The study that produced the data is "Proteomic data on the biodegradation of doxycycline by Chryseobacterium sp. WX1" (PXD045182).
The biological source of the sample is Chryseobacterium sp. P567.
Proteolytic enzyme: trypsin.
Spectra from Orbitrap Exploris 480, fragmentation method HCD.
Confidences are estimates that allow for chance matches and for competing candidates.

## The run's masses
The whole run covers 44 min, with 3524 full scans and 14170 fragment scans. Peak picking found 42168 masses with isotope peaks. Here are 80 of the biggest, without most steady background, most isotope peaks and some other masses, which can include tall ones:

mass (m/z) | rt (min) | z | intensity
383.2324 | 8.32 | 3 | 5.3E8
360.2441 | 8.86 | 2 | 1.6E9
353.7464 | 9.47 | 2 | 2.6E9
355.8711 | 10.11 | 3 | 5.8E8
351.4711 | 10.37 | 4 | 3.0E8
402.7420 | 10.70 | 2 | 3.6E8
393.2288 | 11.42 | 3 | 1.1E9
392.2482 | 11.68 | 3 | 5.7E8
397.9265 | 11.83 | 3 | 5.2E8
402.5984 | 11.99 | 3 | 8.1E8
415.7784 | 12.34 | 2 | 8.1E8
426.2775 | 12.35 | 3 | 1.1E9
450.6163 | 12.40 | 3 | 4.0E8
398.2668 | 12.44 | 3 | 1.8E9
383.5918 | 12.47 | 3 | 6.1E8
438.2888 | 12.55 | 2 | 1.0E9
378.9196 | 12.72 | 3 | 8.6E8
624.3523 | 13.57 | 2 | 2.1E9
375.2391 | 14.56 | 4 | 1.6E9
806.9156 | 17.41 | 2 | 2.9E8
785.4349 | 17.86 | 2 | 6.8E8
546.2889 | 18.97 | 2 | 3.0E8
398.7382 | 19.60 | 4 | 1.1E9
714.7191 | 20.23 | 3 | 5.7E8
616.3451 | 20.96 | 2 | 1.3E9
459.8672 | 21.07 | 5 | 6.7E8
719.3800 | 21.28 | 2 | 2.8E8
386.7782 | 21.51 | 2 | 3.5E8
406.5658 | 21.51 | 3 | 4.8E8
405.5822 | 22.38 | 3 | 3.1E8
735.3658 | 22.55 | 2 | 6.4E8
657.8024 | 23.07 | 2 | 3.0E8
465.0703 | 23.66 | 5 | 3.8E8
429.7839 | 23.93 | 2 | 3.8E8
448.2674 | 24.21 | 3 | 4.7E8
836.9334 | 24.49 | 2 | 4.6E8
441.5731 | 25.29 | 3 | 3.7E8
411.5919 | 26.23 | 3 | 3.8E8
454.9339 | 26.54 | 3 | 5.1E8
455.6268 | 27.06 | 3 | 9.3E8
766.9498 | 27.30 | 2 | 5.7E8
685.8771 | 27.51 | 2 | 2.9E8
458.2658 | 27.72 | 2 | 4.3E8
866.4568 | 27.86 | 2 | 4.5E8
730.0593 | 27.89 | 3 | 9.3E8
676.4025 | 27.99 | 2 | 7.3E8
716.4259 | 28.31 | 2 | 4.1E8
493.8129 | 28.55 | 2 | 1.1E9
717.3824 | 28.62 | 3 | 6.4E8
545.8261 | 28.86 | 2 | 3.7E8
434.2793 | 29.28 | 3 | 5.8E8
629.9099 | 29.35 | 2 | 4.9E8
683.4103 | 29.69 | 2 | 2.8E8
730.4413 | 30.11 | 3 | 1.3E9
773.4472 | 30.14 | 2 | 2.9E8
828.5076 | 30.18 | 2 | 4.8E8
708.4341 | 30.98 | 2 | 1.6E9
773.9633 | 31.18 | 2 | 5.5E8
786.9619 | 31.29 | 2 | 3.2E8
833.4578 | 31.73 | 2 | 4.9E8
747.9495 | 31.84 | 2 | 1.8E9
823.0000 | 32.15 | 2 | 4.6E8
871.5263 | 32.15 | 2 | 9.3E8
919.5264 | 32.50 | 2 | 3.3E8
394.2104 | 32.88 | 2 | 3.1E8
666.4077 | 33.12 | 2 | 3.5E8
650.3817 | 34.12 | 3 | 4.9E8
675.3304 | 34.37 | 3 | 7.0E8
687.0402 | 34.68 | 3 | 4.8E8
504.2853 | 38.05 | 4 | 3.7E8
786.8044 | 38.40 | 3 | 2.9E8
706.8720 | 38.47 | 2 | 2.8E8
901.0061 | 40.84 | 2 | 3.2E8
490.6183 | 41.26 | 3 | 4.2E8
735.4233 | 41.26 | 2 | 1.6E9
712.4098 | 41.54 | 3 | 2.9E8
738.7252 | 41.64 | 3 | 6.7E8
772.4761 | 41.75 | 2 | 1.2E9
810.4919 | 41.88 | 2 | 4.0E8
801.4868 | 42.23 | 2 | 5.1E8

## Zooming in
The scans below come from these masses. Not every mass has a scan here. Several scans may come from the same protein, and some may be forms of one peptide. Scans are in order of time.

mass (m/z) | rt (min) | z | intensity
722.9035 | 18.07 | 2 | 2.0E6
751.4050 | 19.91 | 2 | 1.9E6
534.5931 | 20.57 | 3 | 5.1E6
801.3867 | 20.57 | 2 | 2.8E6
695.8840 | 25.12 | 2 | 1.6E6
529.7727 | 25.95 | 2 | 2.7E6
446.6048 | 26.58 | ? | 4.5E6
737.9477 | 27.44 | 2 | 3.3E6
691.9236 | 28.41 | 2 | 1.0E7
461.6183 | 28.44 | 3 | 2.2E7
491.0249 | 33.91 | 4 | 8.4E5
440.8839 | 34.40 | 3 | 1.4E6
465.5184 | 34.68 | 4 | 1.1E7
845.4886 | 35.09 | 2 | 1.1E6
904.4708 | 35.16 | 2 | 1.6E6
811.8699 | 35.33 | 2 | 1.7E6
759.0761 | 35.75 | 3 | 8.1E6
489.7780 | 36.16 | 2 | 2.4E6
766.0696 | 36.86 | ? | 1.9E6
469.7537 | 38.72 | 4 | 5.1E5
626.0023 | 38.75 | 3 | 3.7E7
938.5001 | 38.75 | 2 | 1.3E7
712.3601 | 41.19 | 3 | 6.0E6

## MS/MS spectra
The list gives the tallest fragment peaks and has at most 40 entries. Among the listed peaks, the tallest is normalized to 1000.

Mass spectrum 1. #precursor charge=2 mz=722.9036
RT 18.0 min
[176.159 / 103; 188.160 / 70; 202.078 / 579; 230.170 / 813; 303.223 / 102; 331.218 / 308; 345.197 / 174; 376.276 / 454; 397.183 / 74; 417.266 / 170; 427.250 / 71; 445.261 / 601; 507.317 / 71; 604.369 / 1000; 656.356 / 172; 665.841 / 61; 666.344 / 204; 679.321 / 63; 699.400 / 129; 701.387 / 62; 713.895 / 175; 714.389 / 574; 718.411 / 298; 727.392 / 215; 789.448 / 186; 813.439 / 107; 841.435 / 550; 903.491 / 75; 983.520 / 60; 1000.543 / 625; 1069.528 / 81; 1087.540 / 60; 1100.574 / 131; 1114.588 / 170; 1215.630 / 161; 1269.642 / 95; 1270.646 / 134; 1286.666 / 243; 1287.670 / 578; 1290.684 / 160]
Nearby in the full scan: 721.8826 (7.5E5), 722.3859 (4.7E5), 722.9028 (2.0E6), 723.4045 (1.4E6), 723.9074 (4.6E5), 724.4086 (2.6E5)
Assignment: [+229.1629]-TNPNANPMK[+229.1629] (99%)
Protein: Methionine--tRNA ligase (metG, A0A411DLZ0, Chryseobacterium indologenes)
Peak identities:
tag ion 230.170
a1 303.223
b1 331.218
y1 376.276
int(NPNA) 397.183
a2 417.266
b2-H2O 427.250
b2 445.261
y2 507.317
y3 604.369
b4 656.356
a5 699.400
y4-NH3 701.387
precursor-H2O^2+ 713.895
precursor-NH3^2+ 714.389
y4 718.411
b5 727.392
y5 789.448
a6 813.439
b6 841.435
y6 903.491
y7-NH3 983.520
y7 1000.543
b8 1069.528
y8 1114.588

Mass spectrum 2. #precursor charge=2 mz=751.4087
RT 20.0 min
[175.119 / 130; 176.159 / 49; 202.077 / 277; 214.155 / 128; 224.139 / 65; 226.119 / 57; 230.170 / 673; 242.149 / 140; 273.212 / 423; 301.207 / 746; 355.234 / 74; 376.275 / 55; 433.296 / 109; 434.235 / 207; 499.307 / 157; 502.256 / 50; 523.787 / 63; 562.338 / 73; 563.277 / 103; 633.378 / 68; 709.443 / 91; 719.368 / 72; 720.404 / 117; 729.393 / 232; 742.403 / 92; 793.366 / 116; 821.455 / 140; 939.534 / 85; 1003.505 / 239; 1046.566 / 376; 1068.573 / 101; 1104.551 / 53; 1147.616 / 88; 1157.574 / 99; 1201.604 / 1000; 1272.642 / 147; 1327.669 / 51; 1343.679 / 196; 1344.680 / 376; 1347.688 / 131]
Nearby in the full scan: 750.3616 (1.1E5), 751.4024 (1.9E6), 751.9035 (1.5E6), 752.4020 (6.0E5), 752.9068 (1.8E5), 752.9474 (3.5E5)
Assignment: [+229.1629]-APTPITEETGTR (99%)
Protein: 3-methyl-2-oxobutanoate dehydrogenase (2-methylpropanoyl-transferring) (EU348_08400, A0A411DLE1, Chryseobacterium indologenes)
Peak identities:
y1 175.119
tag ion 230.170
a1 273.212
b1 301.207
y4 434.235
b3 499.307
y9^2+ 502.256
y5 563.277
b5 709.443
precursor-H2O^2+ 742.403
y7 793.366
b7 939.534
y9 1003.505
b8 1068.573
y10 1104.551
y11 1201.604

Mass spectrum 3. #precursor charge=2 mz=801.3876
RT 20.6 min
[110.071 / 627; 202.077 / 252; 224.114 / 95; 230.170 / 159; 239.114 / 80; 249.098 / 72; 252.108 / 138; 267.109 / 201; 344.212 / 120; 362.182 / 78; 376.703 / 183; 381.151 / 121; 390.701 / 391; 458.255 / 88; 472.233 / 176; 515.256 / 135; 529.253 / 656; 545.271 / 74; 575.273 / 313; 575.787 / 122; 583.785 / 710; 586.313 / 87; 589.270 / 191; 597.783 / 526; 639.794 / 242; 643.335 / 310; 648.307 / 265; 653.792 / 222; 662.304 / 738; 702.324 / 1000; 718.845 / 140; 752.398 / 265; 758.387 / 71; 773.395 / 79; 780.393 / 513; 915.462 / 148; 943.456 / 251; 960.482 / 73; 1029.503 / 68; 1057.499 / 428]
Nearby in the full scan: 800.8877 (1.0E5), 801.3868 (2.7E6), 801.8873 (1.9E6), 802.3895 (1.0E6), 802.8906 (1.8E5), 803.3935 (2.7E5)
Assignment: [+229.1629]-NNAGGHYNHELF (99%)
Protein: Superoxide dismutase (EU348_12600, A0A411DNS1, Chryseobacterium indologenes)
Peak identities:
imm(H) 110.071
int(NH-CO) 224.114
tag ion 230.170
int(HE-CO) 239.114
int(HE-H2O) 249.098
int(NH) 252.108
int(HE) 267.109
b1 344.212
int(NHE) 381.151
b6^2+ 390.701
b2 458.255
b7^2+ 472.233
b8^2+ 529.253
y4 545.271
b4 586.313
b9-NH3^2+ 589.270
b9^2+ 597.783
b5 643.335
b10-NH3^2+ 653.792
b10^2+ 662.304
b11^2+ 718.845
a6 752.398
b6 780.393
a7 915.462
b7 943.456
a8 1029.503
b8 1057.499

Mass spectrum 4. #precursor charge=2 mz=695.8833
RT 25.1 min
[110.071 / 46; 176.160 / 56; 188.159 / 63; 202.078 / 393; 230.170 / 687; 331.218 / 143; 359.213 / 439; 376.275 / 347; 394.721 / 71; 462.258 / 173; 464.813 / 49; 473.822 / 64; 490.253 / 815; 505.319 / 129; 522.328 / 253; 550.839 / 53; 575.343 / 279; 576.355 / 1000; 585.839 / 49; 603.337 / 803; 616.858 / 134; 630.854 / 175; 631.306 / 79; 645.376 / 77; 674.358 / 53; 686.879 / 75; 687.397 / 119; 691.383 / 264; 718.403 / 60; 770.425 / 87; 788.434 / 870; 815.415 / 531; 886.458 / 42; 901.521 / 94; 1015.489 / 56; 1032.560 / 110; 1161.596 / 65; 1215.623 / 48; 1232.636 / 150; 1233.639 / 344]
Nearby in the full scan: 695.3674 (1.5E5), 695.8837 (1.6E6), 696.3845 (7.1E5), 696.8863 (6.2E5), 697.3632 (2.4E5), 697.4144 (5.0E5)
Assignment: [+229.1629]-EMLPN[+0.9840]AEK[+229.1629] (99%)
Protein: 3-methyl-2-oxobutanoate dehydrogenase (2-methylpropanoyl-transferring) (EU348_08400, A0A411DLE1, Chryseobacterium indologenes)
Peak identities:
tag ion 230.170
a1 331.218
b1 359.213
y1 376.275
y5^2+ 394.721
a2 462.258
b2 490.253
y2 505.319
a3 575.343
y3 576.355
b3 603.337
y4-NH3 674.358
precursor-H2O^2+ 686.879
y4 691.383
y5-H2O 770.425
y5 788.434
b5 815.415
b6 886.458
y6 901.521
b7 1015.489
y7 1032.560

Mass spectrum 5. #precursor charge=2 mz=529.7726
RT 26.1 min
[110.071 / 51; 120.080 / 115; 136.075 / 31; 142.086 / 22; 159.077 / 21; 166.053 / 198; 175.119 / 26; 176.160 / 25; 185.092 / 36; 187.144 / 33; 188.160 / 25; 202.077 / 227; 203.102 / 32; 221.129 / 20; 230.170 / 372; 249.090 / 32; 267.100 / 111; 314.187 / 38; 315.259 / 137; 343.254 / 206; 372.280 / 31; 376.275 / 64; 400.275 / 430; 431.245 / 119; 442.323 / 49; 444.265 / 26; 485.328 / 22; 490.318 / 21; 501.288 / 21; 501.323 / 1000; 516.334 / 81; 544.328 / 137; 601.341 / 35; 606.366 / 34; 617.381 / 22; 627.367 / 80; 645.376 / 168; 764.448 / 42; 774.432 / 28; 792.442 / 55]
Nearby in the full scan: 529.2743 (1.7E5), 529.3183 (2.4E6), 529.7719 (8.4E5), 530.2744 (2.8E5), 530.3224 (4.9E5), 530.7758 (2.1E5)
Assignment: [+229.1629]-SNITFTM[+15.9949] (99%)
Protein: Nucleoside diphosphate kinase (ndk, A0A0N0IW66, Chryseobacterium indologenes)
Peak identities:
imm(F) 120.080
y1 166.053
y2-CH4SO 203.102
tag ion 230.170
y2-H2O 249.090
y2 267.100
b2 431.245
a3 516.334
b3 544.328
a4 617.381
b4-H2O 627.367
b4 645.376
a5 764.448
b5-H2O 774.432
b5 792.442

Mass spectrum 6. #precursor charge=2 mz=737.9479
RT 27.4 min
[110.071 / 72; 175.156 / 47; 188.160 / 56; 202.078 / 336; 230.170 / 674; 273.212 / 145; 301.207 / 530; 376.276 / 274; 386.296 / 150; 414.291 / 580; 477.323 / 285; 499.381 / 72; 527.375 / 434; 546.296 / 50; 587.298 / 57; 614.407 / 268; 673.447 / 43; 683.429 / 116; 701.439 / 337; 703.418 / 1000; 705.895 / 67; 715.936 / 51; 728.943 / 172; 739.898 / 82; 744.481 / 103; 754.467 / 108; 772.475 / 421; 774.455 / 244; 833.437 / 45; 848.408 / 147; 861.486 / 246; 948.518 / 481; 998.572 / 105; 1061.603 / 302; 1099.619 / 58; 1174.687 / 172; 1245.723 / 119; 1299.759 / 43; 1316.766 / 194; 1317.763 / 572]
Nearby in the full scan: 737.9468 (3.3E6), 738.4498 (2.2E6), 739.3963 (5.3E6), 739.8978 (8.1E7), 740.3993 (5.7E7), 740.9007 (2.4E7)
Assignment: [+229.1629]-ALLSSAPETK[+229.1629] (99%)
Protein: Methionine--tRNA ligase (metG, A0A411DLZ0, Chryseobacterium indologenes)
Peak identities:
tag ion 230.170
a1 273.212
b1 301.207
y1 376.276
a2 386.296
b2 414.291
y2 477.323
a3 499.381
b3 527.375
b4 614.407
a5 673.447
b5-H2O 683.429
b5 701.439
y4 703.418
precursor-H2O^2+ 728.943
a6 744.481
b6-H2O 754.467
b6 772.475
y5 774.455
y6 861.486
y7 948.518
b8 998.572
y8 1061.603
b9 1099.619
y9 1174.687

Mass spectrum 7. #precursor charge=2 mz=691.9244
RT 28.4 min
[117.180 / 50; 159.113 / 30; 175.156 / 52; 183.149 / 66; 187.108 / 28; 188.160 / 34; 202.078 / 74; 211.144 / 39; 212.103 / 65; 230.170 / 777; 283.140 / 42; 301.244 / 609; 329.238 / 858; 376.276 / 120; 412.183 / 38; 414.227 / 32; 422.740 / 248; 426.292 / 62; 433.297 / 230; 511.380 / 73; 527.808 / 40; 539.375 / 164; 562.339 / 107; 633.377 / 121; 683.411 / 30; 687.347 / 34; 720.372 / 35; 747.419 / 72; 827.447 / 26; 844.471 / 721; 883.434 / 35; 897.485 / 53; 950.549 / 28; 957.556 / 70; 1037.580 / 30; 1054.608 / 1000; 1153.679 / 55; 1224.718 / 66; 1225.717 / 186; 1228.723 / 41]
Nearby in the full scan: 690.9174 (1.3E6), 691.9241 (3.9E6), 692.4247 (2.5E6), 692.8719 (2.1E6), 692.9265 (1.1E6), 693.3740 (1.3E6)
Assignment: [+229.1629]-VPLPNAEGK[+229.1629] (99%)
Protein: Methionine--tRNA ligase (metG, A0A411DLZ0, Chryseobacterium indologenes)
Peak identities:
int(PL-CO) 183.149
int(PL) 211.144
int(PN) 212.103
tag ion 230.170
int(PNA) 283.140
a1 301.244
b1 329.238
y1 376.276
int(PNAE) 412.183
y6-NH3^2+ 414.227
y6^2+ 422.740
b2 426.292
y2 433.297
a3 511.380
y8^2+ 527.808
b3 539.375
y3 562.339
y4 633.377
precursor-NH3^2+ 683.411
y5 747.419
y6-NH3 827.447
y6 844.471
b7 950.549
y7 957.556
y8-NH3 1037.580
y8 1054.608

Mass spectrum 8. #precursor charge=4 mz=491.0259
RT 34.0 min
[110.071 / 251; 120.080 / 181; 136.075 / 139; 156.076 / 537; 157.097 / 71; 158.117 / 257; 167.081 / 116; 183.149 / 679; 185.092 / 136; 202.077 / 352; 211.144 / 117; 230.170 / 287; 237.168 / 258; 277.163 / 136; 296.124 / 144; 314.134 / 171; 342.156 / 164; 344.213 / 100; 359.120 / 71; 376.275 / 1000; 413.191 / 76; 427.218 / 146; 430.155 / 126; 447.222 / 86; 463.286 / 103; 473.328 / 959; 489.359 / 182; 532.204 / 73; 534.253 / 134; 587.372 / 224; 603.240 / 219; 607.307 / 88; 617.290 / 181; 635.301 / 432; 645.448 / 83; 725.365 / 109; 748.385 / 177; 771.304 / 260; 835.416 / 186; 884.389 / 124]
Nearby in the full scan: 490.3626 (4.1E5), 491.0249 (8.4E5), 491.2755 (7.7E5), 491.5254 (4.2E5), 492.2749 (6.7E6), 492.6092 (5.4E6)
Assignment: [+229.1629]-C[+57.0215]GSTLSPSELINPK[+229.1629] (99%)
Protein: Methionine--tRNA ligase (metG, A0A411DLZ0, Chryseobacterium indologenes)
Peak identities:
int(SP-CO) 157.097
int(SP-H2O) 167.081
int(SP) 185.092
tag ion 230.170
y2^2+ 237.168
int(PSE-H2O) 296.124
int(PSE) 314.134
y1 376.275
int(PSEL) 427.218
b2 447.222
y6-NH3^2+ 463.286
y2 473.328
b3 534.253
y3 587.372
a4 607.307
b4-H2O 617.290
b4 635.301
b5 748.385
b6 835.416

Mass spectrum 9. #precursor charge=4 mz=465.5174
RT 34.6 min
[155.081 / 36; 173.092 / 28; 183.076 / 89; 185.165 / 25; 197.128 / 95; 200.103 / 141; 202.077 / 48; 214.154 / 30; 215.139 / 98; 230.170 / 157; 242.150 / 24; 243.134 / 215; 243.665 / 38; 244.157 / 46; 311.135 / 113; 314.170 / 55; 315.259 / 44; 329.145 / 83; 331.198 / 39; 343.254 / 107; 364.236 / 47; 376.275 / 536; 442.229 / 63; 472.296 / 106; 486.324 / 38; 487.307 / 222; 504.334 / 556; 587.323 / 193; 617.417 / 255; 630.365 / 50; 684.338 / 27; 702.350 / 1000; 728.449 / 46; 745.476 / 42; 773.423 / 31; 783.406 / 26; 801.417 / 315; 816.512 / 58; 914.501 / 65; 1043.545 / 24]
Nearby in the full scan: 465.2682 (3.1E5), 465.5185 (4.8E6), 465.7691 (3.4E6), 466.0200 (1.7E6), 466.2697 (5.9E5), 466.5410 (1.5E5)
Assignment: [+229.1629]-IEDDVIEAQIQK[+229.1629] (99%)
Protein: Methionine--tRNA ligase (metG, A0A411DLZ0, Chryseobacterium indologenes)
Peak identities:
int(AQ) 200.103
int(QI-CO) 214.154
int(IE-CO) 215.139
tag ion 230.170
int(QI) 242.150
int(IE) 243.134
y2-NH3^2+ 244.157
int(EAQ-H2O) 311.135
int(IEA) 314.170
a1 315.259
int(EAQ) 329.145
b1 343.254
y1 376.275
int(IEAQ) 442.229
b2 472.296
y2-H2O 486.324
y2-NH3 487.307
y2 504.334
b3 587.323
y3 617.417
b4-H2O 684.338
b4 702.350
y4-NH3 728.449
y4 745.476
a5 773.423
b5-H2O 783.406
b5 801.417
y5 816.512
b6 914.501
b7 1043.545

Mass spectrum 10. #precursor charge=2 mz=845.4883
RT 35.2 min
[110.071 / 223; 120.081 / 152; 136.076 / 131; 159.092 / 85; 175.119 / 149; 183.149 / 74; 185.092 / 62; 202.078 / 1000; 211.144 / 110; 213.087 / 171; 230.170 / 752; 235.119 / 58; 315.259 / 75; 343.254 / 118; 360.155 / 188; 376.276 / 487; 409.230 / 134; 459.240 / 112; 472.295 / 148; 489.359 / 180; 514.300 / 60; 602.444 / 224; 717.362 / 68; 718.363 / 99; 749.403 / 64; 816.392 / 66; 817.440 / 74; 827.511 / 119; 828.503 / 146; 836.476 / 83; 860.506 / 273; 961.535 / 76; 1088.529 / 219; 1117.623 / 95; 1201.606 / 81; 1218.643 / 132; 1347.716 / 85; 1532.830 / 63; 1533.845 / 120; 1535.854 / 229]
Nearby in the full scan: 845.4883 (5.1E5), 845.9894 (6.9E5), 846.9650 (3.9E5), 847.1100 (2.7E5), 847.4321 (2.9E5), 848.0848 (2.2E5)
Assignment: [+229.1629]-LETGVDEDLLK[+229.1629] (99%)
Protein: 3-methyl-2-oxobutanoate dehydrogenase (2-methylpropanoyl-transferring) (EU348_08400, A0A411DLE1, Chryseobacterium indologenes)
Peak identities:
tag ion 230.170
a1 315.259
b1 343.254
y1 376.276
b2 472.295
y2 489.359
y3 602.444
y5-H2O 828.503
precursor-H2O^2+ 836.476
y6 961.535
b8 1088.529
y8 1117.623
b9 1201.606
y10 1347.716

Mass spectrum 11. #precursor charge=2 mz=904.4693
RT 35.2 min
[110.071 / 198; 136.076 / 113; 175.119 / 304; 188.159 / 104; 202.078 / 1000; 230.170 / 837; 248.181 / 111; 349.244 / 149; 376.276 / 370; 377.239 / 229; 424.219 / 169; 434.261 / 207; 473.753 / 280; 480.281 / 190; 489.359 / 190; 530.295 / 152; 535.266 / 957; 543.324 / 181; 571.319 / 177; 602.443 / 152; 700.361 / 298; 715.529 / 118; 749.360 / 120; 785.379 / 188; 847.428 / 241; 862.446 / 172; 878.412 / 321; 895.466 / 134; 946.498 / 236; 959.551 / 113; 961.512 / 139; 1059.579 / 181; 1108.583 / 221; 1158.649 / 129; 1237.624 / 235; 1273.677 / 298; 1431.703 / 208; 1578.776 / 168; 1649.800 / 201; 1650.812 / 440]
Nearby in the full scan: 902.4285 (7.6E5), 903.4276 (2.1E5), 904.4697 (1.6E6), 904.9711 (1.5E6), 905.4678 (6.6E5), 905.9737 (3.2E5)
Assignment: [+229.1629]-FGHEFVLVDTAGMR (99%)
Protein: GTPase Der (der, A0A411DK24, Chryseobacterium indologenes)
Peak identities:
imm(H) 110.071
y1 175.119
tag ion 230.170
a1 349.244
b1 377.239
b2 434.261
b7^2+ 530.295
y5 535.266
a3 543.324
b3 571.319
b4 700.361
y7 749.360
b5 847.428
y8 862.446
precursor-H2O^2+ 895.466
b6 946.498
y9 961.512
b7 1059.579
y10 1108.583
b8 1158.649
y11 1237.624
b9 1273.677
y13 1431.703

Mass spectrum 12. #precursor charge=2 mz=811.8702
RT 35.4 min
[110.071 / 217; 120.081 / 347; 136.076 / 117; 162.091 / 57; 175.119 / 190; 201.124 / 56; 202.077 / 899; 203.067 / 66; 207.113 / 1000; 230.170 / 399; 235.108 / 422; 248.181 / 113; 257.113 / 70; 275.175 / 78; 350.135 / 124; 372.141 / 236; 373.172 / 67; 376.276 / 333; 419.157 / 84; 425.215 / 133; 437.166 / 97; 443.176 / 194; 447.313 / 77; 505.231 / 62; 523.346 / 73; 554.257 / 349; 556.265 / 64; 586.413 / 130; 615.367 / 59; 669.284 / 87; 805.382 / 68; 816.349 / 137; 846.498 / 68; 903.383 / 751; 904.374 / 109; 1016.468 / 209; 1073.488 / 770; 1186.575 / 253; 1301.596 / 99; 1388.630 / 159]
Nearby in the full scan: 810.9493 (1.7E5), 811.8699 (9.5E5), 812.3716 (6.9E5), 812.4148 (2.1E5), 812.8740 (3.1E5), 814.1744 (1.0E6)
Assignment: SFSDLGISFDEYSR (99%)
Protein: Methionine--tRNA ligase (metG, A0A411DLZ0, Chryseobacterium indologenes)
Peak identities:
imm(F) 120.081
imm(Y) 136.076
y1 175.119
int(IS) 201.124
int(SD) 203.067
a2 207.113
b2 235.108
int(FSD) 350.135
int(SDLG) 373.172
b4-H2O 419.157
y3 425.215
b4 437.166
y4 554.257
y5 669.284
y6 816.349
y7 903.383
y8 1016.468
y9 1073.488
y10 1186.575
y11 1301.596
y12 1388.630

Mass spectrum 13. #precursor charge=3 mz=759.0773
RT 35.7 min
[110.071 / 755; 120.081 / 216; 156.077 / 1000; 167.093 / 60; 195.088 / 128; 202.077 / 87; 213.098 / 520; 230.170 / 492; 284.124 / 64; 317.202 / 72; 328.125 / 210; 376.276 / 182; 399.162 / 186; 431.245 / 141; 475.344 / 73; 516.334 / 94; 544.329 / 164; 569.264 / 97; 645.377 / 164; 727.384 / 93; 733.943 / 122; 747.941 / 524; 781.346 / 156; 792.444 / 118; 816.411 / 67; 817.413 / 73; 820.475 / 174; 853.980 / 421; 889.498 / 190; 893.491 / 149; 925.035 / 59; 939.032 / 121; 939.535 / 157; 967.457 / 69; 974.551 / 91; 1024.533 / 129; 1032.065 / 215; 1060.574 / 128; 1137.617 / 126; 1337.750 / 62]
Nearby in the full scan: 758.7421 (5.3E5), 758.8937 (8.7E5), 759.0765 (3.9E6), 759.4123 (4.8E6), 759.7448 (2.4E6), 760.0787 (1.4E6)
Compared with scan 5, the neutral mass is about 1216.68 Da heavier. The peaks in common include that scan's b2, b3, b4 and b5.
Assignment: [+229.1629]-SNITFTMIK[+229.1629]PDAVADGH (99%)
Protein: Nucleoside diphosphate kinase (ndk, A0A0N0IW66, Chryseobacterium indologenes)
Peak identities:
imm(H) 110.071
imm(F) 120.081
y1 156.077
y2-H2O 195.088
y2 213.098
tag ion 230.170
int(PDA) 284.124
b1 317.202
y3 328.125
y4 399.162
b2 431.245
a3 516.334
b3 544.329
y6 569.264
b4 645.377
b9^2+ 747.941
y8 781.346
b5 792.444
b11^2+ 853.980
b12^2+ 889.498
b6 893.491
b13^2+ 939.032
b13^2+ M+1 939.535
b14^2+ 974.551
b7 1024.533
b15^2+ 1032.065
b16^2+ 1060.574
b8 1137.617

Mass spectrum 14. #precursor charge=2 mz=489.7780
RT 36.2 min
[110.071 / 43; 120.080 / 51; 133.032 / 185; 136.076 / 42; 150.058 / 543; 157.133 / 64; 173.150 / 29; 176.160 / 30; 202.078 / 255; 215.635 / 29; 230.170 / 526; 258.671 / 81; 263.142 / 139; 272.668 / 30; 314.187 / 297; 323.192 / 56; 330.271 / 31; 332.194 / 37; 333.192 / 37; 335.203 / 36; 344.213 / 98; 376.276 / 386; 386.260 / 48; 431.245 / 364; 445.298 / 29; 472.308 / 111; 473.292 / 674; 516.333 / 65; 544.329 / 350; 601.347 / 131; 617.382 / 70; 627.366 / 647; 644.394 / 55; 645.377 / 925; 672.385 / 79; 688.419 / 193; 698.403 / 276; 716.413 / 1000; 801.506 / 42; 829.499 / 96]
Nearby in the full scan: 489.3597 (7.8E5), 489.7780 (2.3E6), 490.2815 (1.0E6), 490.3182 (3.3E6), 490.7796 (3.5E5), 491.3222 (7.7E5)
Assignment: [+229.1629]-NSLTALM (99%)
Protein: Methionine--tRNA ligase (metG, A0A411DLZ0, Chryseobacterium indologenes)
Peak identities:
y1 150.058
tag ion 230.170
y2 263.142
b1 344.213
b2 431.245
a3 516.333
b3 544.329
a4 617.382
b4-H2O 627.366
b4 645.377
a5 688.419
b5-H2O 698.403
b5 716.413
a6 801.506
b6 829.499

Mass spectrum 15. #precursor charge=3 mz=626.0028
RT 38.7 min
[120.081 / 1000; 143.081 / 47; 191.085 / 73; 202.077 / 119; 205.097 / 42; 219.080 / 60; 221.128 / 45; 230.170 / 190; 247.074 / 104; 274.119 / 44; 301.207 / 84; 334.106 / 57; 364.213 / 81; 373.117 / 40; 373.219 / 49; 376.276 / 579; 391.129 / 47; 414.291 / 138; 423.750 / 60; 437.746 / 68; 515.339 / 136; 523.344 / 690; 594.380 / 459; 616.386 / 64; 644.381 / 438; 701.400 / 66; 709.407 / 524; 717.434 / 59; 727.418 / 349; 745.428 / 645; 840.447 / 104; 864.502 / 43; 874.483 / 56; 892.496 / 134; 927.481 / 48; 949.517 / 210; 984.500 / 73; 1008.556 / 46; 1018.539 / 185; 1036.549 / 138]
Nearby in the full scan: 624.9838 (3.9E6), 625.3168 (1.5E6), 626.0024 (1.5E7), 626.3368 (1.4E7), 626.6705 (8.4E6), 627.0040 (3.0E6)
Assignment: [+229.1629]-AITETFGSMDAFK[+229.1629] (99%)
Protein: Superoxide dismutase (EU348_12600, A0A411DNS1, Chryseobacterium indologenes)
Peak identities:
imm(F) 120.081
int(SM-CO) 191.085
int(FG) 205.097
int(SM) 219.080
tag ion 230.170
int(MD) 247.074
b1 301.207
int(SMD) 334.106
y1 376.276
int(GSMD) 391.129
b2 414.291
b3 515.339
y2 523.344
y3 594.380
a4 616.386
b4 644.381
y4 709.407
a5 717.434
b5-H2O 727.418
b5 745.428
y5 840.447
a6 864.502
b6-H2O 874.483
b6 892.496
y6 927.481
b7 949.517
y7 984.500
a8 1008.556
b8-H2O 1018.539
b8 1036.549

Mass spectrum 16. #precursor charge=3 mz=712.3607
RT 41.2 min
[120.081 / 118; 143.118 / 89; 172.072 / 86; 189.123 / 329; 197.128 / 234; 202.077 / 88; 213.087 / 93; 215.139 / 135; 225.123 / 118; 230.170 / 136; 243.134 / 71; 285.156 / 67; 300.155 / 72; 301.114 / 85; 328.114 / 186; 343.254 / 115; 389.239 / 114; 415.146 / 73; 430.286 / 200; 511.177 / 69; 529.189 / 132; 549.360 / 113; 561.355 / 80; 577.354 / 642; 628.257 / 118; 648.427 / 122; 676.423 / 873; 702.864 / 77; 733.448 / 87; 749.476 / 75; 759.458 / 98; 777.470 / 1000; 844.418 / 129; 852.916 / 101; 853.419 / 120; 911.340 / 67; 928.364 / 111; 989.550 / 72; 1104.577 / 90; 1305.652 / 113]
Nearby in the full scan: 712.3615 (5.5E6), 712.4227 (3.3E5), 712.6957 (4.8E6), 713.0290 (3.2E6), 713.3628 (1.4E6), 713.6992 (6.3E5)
Assignment: [+229.1629]-LSFVTPDDSNVENGIEIG (99%)
Protein: Methionine--tRNA ligase (metG, A0A411DLZ0, Chryseobacterium indologenes)
Peak identities:
imm(F) 120.081
int(NG) 172.072
y2 189.123
int(PD) 213.087
int(IE-CO) 215.139
int(IE-H2O) 225.123
tag ion 230.170
int(IE) 243.134
int(NGI) 285.156
y3-H2O 300.155
int(ENG) 301.114
int(PDD) 328.114
b1 343.254
int(PDDS) 415.146
b2 430.286
int(PDDSN) 529.189
a3 549.360
b3 577.354
int(PDDSNV) 628.257
a4 648.427
b4 676.423
a5 749.476
b5-H2O 759.458
b5 777.470
b7 989.550
b8 1104.577
b10 1305.652

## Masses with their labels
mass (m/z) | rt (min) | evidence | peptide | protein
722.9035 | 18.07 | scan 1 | [+229.1629]-TNPNANPMK[+229.1629] | metG
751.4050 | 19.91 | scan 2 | [+229.1629]-APTPITEETGTR | 3-methyl-2-oxobutanoate dehydrogenase (2-methylpropanoyl-transferring) (A0A411DLE1)
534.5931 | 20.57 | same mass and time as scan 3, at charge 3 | [+229.1629]-NNAGGHYNHELF | Superoxide dismutase (A0A411DNS1)
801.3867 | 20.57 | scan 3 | [+229.1629]-NNAGGHYNHELF | Superoxide dismutase (A0A411DNS1)
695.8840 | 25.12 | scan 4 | [+229.1629]-EMLPN[+0.9840]AEK[+229.1629] | 3-methyl-2-oxobutanoate dehydrogenase (2-methylpropanoyl-transferring) (A0A411DLE1)
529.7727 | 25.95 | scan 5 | [+229.1629]-SNITFTM[+15.9949] | ndk
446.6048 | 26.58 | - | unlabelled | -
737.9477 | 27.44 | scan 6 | [+229.1629]-ALLSSAPETK[+229.1629] | metG
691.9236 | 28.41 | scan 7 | [+229.1629]-VPLPNAEGK[+229.1629] | metG
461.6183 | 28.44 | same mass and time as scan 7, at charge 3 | [+229.1629]-VPLPNAEGK[+229.1629] | metG
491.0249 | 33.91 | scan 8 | [+229.1629]-C[+57.0215]GSTLSPSELINPK[+229.1629] | metG
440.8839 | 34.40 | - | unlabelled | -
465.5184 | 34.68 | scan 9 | [+229.1629]-IEDDVIEAQIQK[+229.1629] | metG
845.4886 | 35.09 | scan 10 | [+229.1629]-LETGVDEDLLK[+229.1629] | 3-methyl-2-oxobutanoate dehydrogenase (2-methylpropanoyl-transferring) (A0A411DLE1)
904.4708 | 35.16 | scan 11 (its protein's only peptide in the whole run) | [+229.1629]-FGHEFVLVDTAGMR | der (rests on one peptide)
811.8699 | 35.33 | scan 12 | SFSDLGISFDEYSR | metG
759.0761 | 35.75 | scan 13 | [+229.1629]-SNITFTMIK[+229.1629]PDAVADGH | ndk
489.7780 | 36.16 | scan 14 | [+229.1629]-NSLTALM | metG
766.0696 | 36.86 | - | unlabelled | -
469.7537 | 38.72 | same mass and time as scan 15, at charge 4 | [+229.1629]-AITETFGSMDAFK[+229.1629] | Superoxide dismutase (A0A411DNS1)
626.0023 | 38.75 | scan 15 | [+229.1629]-AITETFGSMDAFK[+229.1629] | Superoxide dismutase (A0A411DNS1)
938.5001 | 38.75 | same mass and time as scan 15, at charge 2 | [+229.1629]-AITETFGSMDAFK[+229.1629] | Superoxide dismutase (A0A411DNS1)
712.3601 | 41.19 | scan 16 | [+229.1629]-LSFVTPDDSNVENGIEIG | metG

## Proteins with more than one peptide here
- Scans 1, 6, 7, 8, 9, 12, 14 and 16: 8 peptides of Methionine--tRNA ligase (metG, A0A411DLZ0, Chryseobacterium indologenes). These scans cover residues 82-95, 160-173, 243-251, 361-370, 441-447, 539-550, 561-569 and 661-678 of its 678 residues.
- Scans 2, 4 and 10: 3 peptides of 3-methyl-2-oxobutanoate dehydrogenase (2-methylpropanoyl-transferring) (EU348_08400, A0A411DLE1, Chryseobacterium indologenes). These scans cover residues 291-301, 335-346 and 672-679 of its 690 residues.
- Scans 3 and 15: 2 peptides of Superoxide dismutase (EU348_12600, A0A411DNS1, Chryseobacterium indologenes). These scans cover residues 88-99 and 118-130 of its 224 residues.
- Scans 5 and 13: 2 peptides of Nucleoside diphosphate kinase (ndk, A0A0N0IW66, Chryseobacterium indologenes). These scans cover residues 2-18 of its 138 residues.